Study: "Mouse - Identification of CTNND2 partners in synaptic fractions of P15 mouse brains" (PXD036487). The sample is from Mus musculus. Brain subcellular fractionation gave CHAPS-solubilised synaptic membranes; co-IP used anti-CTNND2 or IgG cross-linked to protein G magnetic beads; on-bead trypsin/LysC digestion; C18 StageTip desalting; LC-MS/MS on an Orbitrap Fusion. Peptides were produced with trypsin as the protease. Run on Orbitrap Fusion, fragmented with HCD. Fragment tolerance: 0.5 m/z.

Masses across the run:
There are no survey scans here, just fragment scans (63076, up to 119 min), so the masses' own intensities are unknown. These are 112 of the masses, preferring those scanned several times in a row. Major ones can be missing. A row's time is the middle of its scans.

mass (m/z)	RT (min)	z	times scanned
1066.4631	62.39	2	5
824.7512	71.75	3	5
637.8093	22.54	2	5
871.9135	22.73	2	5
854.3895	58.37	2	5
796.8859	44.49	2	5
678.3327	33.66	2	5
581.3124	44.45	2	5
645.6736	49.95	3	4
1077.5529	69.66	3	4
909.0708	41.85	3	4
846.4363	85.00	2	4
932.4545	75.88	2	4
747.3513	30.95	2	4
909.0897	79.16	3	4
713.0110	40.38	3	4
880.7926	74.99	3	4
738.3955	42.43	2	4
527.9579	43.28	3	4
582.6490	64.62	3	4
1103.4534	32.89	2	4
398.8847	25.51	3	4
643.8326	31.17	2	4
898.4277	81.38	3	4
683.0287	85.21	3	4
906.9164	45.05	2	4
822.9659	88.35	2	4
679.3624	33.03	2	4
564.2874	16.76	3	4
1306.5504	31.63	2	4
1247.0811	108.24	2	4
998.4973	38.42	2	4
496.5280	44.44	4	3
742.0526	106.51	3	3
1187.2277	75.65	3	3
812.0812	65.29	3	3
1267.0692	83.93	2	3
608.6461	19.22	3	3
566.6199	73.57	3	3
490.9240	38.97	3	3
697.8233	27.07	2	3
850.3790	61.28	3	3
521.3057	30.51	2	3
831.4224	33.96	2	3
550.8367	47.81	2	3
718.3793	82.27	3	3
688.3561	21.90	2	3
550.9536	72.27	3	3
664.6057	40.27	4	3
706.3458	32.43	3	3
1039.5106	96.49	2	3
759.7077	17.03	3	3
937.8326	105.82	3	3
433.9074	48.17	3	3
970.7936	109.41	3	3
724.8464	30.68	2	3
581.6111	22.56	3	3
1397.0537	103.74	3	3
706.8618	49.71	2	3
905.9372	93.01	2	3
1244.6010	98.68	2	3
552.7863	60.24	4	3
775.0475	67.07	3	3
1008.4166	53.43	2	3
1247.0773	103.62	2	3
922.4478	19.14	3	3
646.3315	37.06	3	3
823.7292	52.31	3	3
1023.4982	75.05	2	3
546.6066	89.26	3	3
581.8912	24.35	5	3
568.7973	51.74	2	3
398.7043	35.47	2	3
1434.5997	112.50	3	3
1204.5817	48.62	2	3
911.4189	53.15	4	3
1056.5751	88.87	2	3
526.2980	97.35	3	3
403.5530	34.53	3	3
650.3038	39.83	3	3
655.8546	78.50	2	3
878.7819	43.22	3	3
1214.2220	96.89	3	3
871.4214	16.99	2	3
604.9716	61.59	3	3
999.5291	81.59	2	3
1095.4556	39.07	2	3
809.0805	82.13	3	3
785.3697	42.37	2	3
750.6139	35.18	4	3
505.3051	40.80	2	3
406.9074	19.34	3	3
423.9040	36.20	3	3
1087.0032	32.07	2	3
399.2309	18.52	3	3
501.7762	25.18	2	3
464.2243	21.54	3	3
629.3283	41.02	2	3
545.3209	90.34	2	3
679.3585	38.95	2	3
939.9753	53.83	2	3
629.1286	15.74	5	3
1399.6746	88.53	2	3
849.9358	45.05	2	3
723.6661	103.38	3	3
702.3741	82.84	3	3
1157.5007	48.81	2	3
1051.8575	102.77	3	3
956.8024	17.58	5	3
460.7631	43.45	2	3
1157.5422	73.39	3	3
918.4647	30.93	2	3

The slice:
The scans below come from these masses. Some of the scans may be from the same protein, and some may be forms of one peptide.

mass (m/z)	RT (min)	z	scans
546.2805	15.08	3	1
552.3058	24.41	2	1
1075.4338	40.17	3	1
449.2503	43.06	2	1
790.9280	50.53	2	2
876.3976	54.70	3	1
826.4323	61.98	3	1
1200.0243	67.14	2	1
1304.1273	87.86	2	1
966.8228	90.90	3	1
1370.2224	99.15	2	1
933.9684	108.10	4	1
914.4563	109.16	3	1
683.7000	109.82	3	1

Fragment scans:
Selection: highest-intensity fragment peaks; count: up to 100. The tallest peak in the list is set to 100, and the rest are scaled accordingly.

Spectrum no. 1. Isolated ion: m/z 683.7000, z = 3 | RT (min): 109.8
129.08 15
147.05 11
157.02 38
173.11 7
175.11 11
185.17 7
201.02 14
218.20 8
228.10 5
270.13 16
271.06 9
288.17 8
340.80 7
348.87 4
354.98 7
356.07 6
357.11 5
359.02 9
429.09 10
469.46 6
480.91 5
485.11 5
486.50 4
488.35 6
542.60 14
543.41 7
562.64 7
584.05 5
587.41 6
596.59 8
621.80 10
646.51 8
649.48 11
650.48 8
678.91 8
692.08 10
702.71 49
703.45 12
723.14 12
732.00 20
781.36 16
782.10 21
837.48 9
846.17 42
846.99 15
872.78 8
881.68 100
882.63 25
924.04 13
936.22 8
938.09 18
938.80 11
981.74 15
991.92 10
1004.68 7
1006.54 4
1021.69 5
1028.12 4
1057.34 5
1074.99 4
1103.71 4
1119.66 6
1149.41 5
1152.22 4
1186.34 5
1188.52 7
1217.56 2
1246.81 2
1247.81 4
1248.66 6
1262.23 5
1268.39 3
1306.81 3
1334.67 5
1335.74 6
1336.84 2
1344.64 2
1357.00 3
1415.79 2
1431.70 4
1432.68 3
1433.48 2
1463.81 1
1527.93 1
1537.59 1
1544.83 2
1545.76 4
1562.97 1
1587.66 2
Fragment ions: y2+ +AK at 218.20 | y10+ at 1247.81 | y11+ +S at 1334.67 | y12++ +Q at 732.00 | y13++ +V at 781.36 | y14++ +E at 846.17 | y15++ +A at 881.68 | y16++ +I at 938.09 | y17++ +S at 981.74 | b2+ +SS at 175.11 | b3+ +I at 288.17 | b4+ +A at 359.02 | y1-H2O+ at 129.08 | y2-NH3+ at 201.02 | y6-NH3+ at 703.45 | y12-H2O++ at 723.14 | b2-H2O+ at 157.02 | b3-H2O+ at 270.13 | y1+ or a2+ at 147.05 | y15-H2O++ or y15-NH3++ at 872.78
Suggested sequence: SSIAEVQSEIERIFELAK, 99%

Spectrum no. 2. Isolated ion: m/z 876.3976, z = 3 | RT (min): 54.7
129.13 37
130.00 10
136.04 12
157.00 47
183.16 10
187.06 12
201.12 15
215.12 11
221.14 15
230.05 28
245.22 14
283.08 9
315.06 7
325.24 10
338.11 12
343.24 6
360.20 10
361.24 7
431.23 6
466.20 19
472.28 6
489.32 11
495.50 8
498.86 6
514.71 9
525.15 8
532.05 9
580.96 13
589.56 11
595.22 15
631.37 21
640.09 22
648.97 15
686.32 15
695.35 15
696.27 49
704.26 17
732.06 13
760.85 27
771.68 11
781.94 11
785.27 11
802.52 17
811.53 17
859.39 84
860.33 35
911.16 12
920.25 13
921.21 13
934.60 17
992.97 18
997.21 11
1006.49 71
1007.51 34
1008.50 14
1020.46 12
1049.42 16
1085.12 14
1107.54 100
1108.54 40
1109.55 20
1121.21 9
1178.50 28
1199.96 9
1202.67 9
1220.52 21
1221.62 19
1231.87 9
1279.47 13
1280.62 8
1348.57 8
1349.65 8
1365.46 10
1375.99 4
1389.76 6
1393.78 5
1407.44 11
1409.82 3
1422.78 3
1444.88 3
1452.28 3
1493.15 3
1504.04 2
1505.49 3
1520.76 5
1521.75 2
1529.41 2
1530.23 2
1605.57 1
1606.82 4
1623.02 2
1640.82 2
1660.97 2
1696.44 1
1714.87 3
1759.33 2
Fragment ions: y2+ +YR at 338.11 | y3+ +Q at 466.20 | y4+ +E at 595.22 | y5+ +T at 696.27 | y6+ +Y at 859.39 | y7+ +F at 1006.49 | y8+ +T at 1107.54 | y9+ +L at 1220.52 | y10+ +Q at 1348.57 | y21++ at 1199.96 | b2+ +TK at 230.05 | b11+ at 1049.42 | b11++ at 525.15 | b12+ +E at 1178.50 | b13+ +T at 1279.47 | b14+ +Q at 1407.44 | b14++ at 704.26 | b15+ +L at 1520.76 | b15++ at 760.85 | b16++ +T at 811.53 | y1-H2O+ at 157.00 | y9-H2O+ at 1202.67 | b12-H2O++ at 580.96 | b13-H2O++ at 631.37 | b14-H2O++ at 695.35 | b16-H2O++ at 802.52 | a4+ at 360.20 | imm(Y) at 136.04 | y6+ M+1 at 860.33 | y7+ M+1 at 1007.51 | y8+ M+1 at 1108.54 | y9+ M+1 at 1221.62 | b13+ M+1 at 1280.62 | y10+ M+1 at 1349.65 | b15+ M+1 at 1521.75
Suggested sequence: TKGTSGSEADDETQLTFYTEQYR, 99%

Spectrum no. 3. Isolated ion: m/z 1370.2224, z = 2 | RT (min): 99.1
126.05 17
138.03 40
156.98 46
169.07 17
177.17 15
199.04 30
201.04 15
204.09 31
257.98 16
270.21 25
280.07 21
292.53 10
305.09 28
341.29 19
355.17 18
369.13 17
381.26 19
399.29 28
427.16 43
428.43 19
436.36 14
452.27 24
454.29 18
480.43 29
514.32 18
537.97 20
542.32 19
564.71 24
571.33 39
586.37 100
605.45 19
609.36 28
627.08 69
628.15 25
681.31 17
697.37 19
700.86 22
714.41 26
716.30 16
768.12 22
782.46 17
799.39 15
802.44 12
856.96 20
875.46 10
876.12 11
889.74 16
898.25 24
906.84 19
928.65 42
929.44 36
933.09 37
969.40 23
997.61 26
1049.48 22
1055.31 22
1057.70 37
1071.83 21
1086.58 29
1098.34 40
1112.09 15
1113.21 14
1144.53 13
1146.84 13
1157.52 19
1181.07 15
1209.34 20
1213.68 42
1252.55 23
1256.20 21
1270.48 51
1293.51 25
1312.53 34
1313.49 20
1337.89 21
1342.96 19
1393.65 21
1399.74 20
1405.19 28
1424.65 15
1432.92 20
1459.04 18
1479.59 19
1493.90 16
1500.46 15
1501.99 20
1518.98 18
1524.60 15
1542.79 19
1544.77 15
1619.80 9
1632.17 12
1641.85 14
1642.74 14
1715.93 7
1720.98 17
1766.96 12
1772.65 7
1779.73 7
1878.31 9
Fragment ions: y3+ +GTK at 305.09 | y6+ +PAI at 586.37 | y7+ +Q at 714.41 | y9+ +DV at 928.65 | y11+ +WV at 1213.68 | y14+ +SLE at 1542.79 | y15+ +V at 1641.85 | y24++ at 1270.48 | b2+ +LS at 201.04 | b4+ +PT at 399.29 | b6+ +VE at 627.08 | b9+ +PSS at 898.25 | b11+ +TV at 1098.34 | y7-NH3+ at 697.37 | b3-H2O+ at 280.07 | b4-H2O+ at 381.26 | b5-H2O+ at 480.43 | b6-H2O+ at 609.36 | a3+ at 270.21 | b6+ M+1 at 628.15 | y15+ M+1 at 1642.74
Suggested sequence: LSPTVEPSSTVVSLEWVDVQPAIGTK, 99%

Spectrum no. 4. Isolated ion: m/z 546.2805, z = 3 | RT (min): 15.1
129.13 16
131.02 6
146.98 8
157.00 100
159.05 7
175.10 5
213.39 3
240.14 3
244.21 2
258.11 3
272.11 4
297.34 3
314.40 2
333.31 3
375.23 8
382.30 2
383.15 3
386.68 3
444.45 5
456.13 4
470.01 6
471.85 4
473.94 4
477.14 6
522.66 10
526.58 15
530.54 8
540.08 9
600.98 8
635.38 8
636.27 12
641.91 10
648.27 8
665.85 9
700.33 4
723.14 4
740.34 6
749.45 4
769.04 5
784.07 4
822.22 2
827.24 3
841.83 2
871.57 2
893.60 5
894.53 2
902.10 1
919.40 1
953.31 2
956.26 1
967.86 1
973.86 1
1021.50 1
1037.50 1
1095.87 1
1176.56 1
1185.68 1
Fragment ions: y1+ +K at 146.98 | y6+ at 749.45 | y6++ at 375.23 | b2+ +SA at 159.05 | b3+ +V at 258.11 | b7+ at 700.33 | y1-H2O+ at 129.13 | y5-NH3+ at 635.38 | b3-H2O+ at 240.14 | a2+ at 131.02
Suggested sequence: SAVQRGTSTPEYNVK, 70%; alternatively other, 30%

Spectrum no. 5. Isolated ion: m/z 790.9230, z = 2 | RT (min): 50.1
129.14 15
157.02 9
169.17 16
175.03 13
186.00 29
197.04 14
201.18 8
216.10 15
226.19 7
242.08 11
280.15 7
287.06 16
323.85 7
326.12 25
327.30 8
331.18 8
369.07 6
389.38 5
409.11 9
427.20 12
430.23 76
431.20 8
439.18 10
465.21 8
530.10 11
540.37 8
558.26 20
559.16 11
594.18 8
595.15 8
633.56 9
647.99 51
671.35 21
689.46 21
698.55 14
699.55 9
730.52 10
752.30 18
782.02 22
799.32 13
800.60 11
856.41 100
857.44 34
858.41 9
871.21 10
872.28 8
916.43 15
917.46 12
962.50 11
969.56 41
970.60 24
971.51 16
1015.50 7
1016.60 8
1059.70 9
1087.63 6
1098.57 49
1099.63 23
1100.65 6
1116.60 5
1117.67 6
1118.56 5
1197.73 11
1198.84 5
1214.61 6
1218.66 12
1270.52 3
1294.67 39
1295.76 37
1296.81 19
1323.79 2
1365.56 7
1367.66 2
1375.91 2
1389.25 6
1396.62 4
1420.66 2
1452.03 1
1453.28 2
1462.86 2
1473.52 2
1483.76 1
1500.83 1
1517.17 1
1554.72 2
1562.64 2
Fragment ions: y1+ +R at 175.03 | y4+ +PAS at 430.23 | y5+ +Q at 558.26 | y6+ +L at 671.35 | y7+ +Q at 799.32 | y8+ +G at 856.41 | y9+ +I at 969.56 | y10+ +E at 1098.57 | y11+ +V at 1197.73 | y12+ +P at 1294.67 | y12++ at 647.99 | y13++ +T at 698.55 | b2+ +AN at 186.00 | b3+ +T at 287.06 | y1-H2O+ at 157.02 | y13-H2O++ at 689.46 | b5-H2O+ at 465.21 | b6-H2O+ at 594.18 | b6-NH3+ at 595.15 | prec-H2O++ at 782.02 | y4+ M+1 at 431.20 | y8+ M+1 at 857.44 | y9+ M+1 at 970.60 | y10+ M+1 at 1099.63 | y11+ M+1 at 1198.84 | y12+ M+1 at 1295.76
Suggested sequence: ANTPVEIGQLQPASR, 99%

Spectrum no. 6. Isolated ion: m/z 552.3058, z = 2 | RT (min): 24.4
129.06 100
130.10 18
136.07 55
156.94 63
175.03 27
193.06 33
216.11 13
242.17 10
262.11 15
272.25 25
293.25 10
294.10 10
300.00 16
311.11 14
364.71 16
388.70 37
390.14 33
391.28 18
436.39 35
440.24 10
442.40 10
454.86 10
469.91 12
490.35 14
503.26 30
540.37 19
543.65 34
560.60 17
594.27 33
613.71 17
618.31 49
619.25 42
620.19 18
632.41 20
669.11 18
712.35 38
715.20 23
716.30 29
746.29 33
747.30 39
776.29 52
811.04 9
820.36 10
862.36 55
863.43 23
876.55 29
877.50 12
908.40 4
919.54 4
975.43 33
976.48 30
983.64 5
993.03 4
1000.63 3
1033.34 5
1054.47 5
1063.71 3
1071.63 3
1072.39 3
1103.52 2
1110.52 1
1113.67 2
Fragment ions: y1+ +R at 175.03 | y2+ +S at 262.11 | y6+ at 632.41 | y7+ +D at 747.30 | y8+ +D at 862.36 | y9+ +L at 975.43 | b2+ +KL at 242.17 | y1-H2O+ at 156.94 | prec-H2O++ at 543.65 | y8+ M+1 at 863.43
Suggested sequence: KLDDVSLASR, 90%

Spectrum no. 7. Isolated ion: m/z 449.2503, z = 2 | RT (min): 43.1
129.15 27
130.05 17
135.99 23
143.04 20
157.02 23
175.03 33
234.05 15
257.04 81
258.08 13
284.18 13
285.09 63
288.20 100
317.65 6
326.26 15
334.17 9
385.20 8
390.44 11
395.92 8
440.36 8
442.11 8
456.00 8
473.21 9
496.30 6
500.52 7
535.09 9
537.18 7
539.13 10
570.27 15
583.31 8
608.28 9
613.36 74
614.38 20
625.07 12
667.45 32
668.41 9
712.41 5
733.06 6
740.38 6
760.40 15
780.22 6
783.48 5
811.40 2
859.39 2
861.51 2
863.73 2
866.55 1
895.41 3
Fragment ions: y1+ +R at 175.03 | y2+ +L at 288.20 | y5+ +PLD at 613.36 | y6+ +F at 760.40 | b2+ +HF at 285.09 | y1-H2O+ at 157.02 | y3-H2O+ at 385.20 | a2+ at 257.04 | prec-H2O++ at 440.36 | y5+ M+1 at 614.38
Suggested sequence: HFPLDLR, 60%; alternatively other, 40%

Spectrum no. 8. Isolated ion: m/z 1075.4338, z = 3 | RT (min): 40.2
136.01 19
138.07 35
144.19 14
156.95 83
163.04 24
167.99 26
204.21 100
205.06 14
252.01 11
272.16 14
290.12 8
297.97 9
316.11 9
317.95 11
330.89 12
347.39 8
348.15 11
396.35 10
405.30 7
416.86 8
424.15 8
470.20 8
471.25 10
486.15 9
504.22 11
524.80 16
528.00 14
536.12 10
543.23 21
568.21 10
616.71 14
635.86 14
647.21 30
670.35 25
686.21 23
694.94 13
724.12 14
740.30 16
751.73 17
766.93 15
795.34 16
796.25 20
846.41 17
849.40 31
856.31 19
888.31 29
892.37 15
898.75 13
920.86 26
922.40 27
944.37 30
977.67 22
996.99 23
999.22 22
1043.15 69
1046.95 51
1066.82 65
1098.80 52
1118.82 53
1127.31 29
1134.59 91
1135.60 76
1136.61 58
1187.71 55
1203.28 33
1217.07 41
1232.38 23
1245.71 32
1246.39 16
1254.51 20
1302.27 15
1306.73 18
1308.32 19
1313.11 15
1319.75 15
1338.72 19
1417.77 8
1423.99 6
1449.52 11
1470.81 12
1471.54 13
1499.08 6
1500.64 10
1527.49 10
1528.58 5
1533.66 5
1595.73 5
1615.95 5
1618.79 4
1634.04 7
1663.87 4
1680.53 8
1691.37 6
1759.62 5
Fragment ions: no assignments
Suggested sequence: no reliable match

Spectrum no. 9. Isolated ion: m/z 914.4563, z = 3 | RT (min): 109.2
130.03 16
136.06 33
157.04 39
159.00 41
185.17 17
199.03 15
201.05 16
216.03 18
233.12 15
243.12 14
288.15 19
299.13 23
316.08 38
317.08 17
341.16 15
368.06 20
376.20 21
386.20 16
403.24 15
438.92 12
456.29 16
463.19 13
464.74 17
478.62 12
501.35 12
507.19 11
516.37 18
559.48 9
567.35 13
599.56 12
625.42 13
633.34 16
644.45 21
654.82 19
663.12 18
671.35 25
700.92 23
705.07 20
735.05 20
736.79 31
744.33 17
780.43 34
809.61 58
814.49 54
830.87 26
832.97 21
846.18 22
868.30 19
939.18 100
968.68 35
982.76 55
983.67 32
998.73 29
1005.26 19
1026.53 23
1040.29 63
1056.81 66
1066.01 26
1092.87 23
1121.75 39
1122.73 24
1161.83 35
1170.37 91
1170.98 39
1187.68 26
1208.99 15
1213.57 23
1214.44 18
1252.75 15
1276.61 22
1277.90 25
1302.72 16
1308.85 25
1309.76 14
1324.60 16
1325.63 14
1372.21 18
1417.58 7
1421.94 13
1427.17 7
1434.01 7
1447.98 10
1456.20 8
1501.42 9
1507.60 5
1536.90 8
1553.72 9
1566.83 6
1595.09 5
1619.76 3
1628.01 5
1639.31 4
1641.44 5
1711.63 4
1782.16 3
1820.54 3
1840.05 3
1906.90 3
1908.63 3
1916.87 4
Fragment ions: y4+ at 516.37 | y5+ +K at 644.45 | y7+ +AV at 814.49 | y9+ +AI at 998.73 | y10+ +Y at 1161.83 | y11+ +F at 1308.85 | y11++ at 654.82 | y12+ +L at 1421.94 | y13+ +D at 1536.90 | y14++ +Q at 832.97 | y16++ +PD at 939.18 | y17++ +S at 982.76 | y18++ +D at 1040.29 | y19++ +Y at 1121.75 | y20++ +P at 1170.37 | y20+++ at 780.43 | y21++ +S at 1213.57 | y21+++ at 809.61 | b2+ +WE at 316.08 | b3+ +S at 403.24 | b20++ at 1170.98 | y1-H2O+ at 157.04 | y2+ or a2+ at 288.15 | imm(Y) at 136.06 | imm(W) at 159.00 | y11+ M+1 at 1309.76
Suggested sequence: WESPYDSPDQDLFYAIAVKDLIR, 99%

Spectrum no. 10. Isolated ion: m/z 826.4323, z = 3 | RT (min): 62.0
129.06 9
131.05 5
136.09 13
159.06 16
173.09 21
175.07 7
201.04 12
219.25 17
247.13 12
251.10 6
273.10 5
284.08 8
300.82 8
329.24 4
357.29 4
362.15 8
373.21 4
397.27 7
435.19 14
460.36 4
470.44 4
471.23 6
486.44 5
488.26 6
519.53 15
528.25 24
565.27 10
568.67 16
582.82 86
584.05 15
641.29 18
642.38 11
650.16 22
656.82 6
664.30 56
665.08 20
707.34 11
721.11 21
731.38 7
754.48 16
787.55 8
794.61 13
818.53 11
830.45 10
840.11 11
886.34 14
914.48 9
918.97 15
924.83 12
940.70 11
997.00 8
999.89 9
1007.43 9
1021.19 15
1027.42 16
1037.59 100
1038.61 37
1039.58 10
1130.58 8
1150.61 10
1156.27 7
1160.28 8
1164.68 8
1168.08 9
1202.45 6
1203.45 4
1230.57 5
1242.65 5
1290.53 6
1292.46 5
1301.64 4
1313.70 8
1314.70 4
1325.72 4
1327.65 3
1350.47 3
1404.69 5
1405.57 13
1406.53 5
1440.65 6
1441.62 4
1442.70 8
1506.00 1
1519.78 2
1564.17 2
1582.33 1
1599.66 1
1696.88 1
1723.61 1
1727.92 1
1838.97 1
Fragment ions: y1+ +R at 175.07 | y4+ +PQA at 471.23 | y5+ +G at 528.25 | y6+ +L at 641.29 | y7+ +L at 754.48 | y9+ +SV at 940.70 | y10+ +P at 1037.59 | y10++ at 519.53 | y11+ +I at 1150.61 | y12+ +Y at 1313.70 | y15+++ +EIH at 565.27 | y21++ at 1160.28 | b2+ +SA at 159.06 | b9+ at 914.48 | b10+ +I at 1027.42 | b11++ +H at 582.82 | b12+ +Y at 1327.65 | b12++ at 664.30 | b13+ +I at 1440.65 | b13++ at 721.11 | b17++ at 918.97 | b4-H2O+ at 329.24 | a2+ at 131.05 | a9+ at 886.34 | imm(Y) at 136.09 | y10+ M+1 at 1038.61 | y12+ M+1 at 1314.70 | b13+ M+1 at 1441.62
Suggested sequence: SASTEATHEIHYIPSVLLGPQAR, 99%

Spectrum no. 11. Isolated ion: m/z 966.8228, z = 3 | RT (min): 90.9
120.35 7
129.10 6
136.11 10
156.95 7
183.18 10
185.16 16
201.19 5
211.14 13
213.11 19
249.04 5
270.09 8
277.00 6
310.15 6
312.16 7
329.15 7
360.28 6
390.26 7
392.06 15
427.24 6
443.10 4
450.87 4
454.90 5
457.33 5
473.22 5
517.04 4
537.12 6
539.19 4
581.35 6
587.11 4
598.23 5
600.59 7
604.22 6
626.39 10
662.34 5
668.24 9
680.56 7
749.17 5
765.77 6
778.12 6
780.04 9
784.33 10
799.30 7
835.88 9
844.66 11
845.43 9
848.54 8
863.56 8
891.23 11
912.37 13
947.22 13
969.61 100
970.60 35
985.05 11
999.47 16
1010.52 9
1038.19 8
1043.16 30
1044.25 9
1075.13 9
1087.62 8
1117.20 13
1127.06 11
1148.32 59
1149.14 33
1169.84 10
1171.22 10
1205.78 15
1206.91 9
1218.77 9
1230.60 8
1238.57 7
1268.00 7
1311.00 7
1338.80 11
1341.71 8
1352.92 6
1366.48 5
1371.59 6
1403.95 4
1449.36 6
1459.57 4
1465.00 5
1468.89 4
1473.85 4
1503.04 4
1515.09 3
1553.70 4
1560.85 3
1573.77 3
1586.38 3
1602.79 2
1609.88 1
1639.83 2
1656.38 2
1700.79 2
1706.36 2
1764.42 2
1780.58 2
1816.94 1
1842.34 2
Fragment ions: y6+ at 626.39 | y8+ +GT at 784.33 | y11+ +YYK at 1238.57 | y14+ +DSL at 1553.70 | y18++ at 969.61 | y19++ +F at 1043.16 | y21++ +PL at 1148.32 | y22++ +D at 1205.78 | b2+ +VL at 213.11 | b3+ +F at 360.28 | b5+ +ED at 604.22 | b11+ at 1230.60 | y1-H2O+ at 156.95 | b17-H2O++ at 985.05 | a2+ at 185.16 | y9+ or b16++ at 912.37 | imm(Y) at 136.11
Suggested sequence: VLFEDPLFPATDDSLYYKGTPGPTVR, 99%

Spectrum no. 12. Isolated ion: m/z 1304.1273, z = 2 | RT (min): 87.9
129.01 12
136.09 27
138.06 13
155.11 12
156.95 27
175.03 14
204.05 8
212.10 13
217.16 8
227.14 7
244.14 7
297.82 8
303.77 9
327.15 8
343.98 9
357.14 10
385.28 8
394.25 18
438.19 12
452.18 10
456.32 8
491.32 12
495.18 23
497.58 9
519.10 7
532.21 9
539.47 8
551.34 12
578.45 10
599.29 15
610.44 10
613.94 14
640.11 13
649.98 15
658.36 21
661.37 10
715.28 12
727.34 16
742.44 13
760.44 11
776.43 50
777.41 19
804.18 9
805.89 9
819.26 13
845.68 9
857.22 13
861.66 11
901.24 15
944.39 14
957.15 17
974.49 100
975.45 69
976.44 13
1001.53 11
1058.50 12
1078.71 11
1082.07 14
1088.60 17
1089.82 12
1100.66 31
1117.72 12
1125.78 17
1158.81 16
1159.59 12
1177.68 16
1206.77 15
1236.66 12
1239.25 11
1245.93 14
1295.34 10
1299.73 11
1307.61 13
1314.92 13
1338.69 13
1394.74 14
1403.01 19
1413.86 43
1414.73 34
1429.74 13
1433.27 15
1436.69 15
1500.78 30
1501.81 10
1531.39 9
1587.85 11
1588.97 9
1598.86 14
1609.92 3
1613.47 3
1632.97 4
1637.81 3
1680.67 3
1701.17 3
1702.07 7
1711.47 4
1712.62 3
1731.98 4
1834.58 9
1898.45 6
Fragment ions: y1+ +R at 175.03 | y4+ +FTQ at 551.34 | y6+ +PQ at 776.43 | y8+ +PT at 974.49 | y13+ at 1413.86 | y14+ +S at 1500.78 | y15+ +S at 1587.85 | y5-H2O+ at 661.37 | y12-NH3+ at 1299.73 | b3-H2O+ at 394.25 | b5-H2O+ at 658.36 | b8-H2O+ at 1001.53 | imm(Y) at 136.09 | y6+ M+1 at 777.41 | y8+ M+1 at 975.45 | y13+ M+1 at 1414.73 | y14+ M+1 at 1501.81 | y15+ M+1 at 1588.97
Suggested sequence: FTYYTDDLSSPASALPTPQFTQR via the M+1 peak, 99%

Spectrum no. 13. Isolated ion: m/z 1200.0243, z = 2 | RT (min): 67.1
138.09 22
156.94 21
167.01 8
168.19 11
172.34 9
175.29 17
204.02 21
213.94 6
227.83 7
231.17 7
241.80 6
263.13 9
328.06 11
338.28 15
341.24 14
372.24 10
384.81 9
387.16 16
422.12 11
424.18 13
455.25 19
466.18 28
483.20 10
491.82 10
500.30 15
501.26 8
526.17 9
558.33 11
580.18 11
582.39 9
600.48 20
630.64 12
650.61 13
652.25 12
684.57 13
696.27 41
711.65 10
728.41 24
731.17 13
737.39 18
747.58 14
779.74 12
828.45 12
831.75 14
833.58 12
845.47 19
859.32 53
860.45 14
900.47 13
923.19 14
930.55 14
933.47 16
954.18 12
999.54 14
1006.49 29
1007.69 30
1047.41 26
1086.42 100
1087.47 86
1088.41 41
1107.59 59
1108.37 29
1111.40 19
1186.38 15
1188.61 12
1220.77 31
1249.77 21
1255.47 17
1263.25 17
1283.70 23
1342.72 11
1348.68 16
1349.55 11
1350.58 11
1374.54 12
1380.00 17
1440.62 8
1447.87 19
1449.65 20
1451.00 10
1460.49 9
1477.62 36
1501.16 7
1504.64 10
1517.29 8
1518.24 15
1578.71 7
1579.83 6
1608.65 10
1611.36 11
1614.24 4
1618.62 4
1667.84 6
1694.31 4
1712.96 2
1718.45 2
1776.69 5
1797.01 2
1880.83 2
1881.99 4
Fragment ions: y2+ +YR at 338.28 | y3+ +Q at 466.18 | y5+ +TE at 696.27 | y6+ +Y at 859.32 | y7+ +F at 1006.49 | y8+ +T at 1107.59 | y9+ +L at 1220.77 | y10+ +Q at 1348.68 | y11+ +T at 1449.65 | y12+ +E at 1578.71 | b14-H2O+ at 1374.54 | y6+ M+1 at 860.45 | y10+ M+1 at 1349.55 | y12+ M+1 at 1579.83
Suggested sequence: GTSGSEADDETQLTFYTEQYR via the M+1 peak, 99%

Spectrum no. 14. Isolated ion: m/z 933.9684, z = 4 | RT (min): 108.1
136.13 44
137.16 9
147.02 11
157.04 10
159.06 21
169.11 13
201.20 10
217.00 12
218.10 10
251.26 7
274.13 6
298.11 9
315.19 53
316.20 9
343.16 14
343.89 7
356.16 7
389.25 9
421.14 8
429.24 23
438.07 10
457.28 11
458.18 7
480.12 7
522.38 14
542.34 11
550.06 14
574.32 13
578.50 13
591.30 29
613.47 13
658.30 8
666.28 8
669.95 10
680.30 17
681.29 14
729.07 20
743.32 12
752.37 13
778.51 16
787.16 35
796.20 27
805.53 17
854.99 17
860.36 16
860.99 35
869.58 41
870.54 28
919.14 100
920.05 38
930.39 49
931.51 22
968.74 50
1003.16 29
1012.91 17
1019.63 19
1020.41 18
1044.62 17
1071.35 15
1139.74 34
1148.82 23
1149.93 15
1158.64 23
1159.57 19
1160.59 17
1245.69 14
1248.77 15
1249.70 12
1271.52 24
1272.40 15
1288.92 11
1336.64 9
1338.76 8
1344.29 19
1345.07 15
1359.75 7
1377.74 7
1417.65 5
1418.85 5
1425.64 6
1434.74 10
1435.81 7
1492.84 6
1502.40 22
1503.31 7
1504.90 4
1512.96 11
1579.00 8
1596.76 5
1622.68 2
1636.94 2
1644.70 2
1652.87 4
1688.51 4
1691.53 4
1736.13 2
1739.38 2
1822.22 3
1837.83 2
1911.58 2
Fragment ions: y1+ +K at 147.02 | y3+ +PA at 315.19 | y4+ +N at 429.24 | y5+ +L at 542.34 | y8+ +SDW at 930.39 | y10+ +DI at 1158.64 | y11+ +L at 1271.52 | y12+ +Y at 1434.74 | y14+ +GS at 1579.00 | b2+ +VT at 201.20 | b8++ at 457.28 | b12+ at 1359.75 | b12++ at 680.30 | b14++ +GS at 752.37 | b15++ +S at 796.20 | b16++ +F at 869.58 | b17++ +V at 919.14 | b18++ +V at 968.74 | b25++ at 1344.29 | y3-NH3+ at 298.11 | y12-NH3+ at 1417.65 | y13-NH3+ at 1504.90 | b19-H2O++ at 1003.16 | b28-H2O++ at 1492.84 | y9++ or a5+ at 522.38 | y31+++ or b22-H2O++ at 1139.74 | b22++ or y21-H2O++ at 1148.82 | imm(Y) at 136.13 | imm(W) at 159.06 | y8+ M+1 at 931.51 | y10+ M+1 at 1159.57 | y11+ M+1 at 1272.40 | y12+ M+1 at 1435.81
Suggested sequence: VTLHVPEHFIADGSSFVVSEGSYLDISDWLNPAK via the M+3 peak, 99%

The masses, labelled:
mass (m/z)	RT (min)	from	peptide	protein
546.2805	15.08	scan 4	SAVQRGTSTPEYNVK (uncertain)	Capn5, if the peptide is right
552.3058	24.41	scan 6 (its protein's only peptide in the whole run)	KLDDVSLASR	Prickle1 (rests on one peptide)
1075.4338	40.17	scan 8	unknown	-
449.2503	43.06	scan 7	HFPLDLR (uncertain)	-
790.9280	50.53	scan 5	ANTPVEIGQLQPASR	Astn2
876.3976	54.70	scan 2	TKGTSGSEADDETQLTFYTEQYR	Astn2
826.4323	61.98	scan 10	SASTEATHEIHYIPSVLLGPQAR	Astn2
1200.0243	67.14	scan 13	GTSGSEADDETQLTFYTEQYR via the M+1 peak	Astn2
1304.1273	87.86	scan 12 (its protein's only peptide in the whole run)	FTYYTDDLSSPASALPTPQFTQR via the M+1 peak	Prickle1 (rests on one peptide)
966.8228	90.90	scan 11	VLFEDPLFPATDDSLYYKGTPGPTVR	Capn5
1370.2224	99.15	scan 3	LSPTVEPSSTVVSLEWVDVQPAIGTK	Astn2
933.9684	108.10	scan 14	VTLHVPEHFIADGSSFVVSEGSYLDISDWLNPAK via the M+3 peak	Astn2
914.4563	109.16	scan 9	WESPYDSPDQDLFYAIAVKDLIR	Sorl1
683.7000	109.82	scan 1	SSIAEVQSEIERIFELAK	Cacnb3

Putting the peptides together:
- Scans 2, 3, 5, 10, 13 and 14: 6 peptides of Astrotactin-2 (Astn2, Q80Z10). These scans cover residues 255-277, 373-387, 410-432, 476-509 and 1085-1110 of its 1352 residues.
- Scans 6 and 12: 2 peptides of Prickle-like protein 1 (Prickle1, Q3U5C7). These scans cover residues 374-383 and 792-814 of its 832 residues.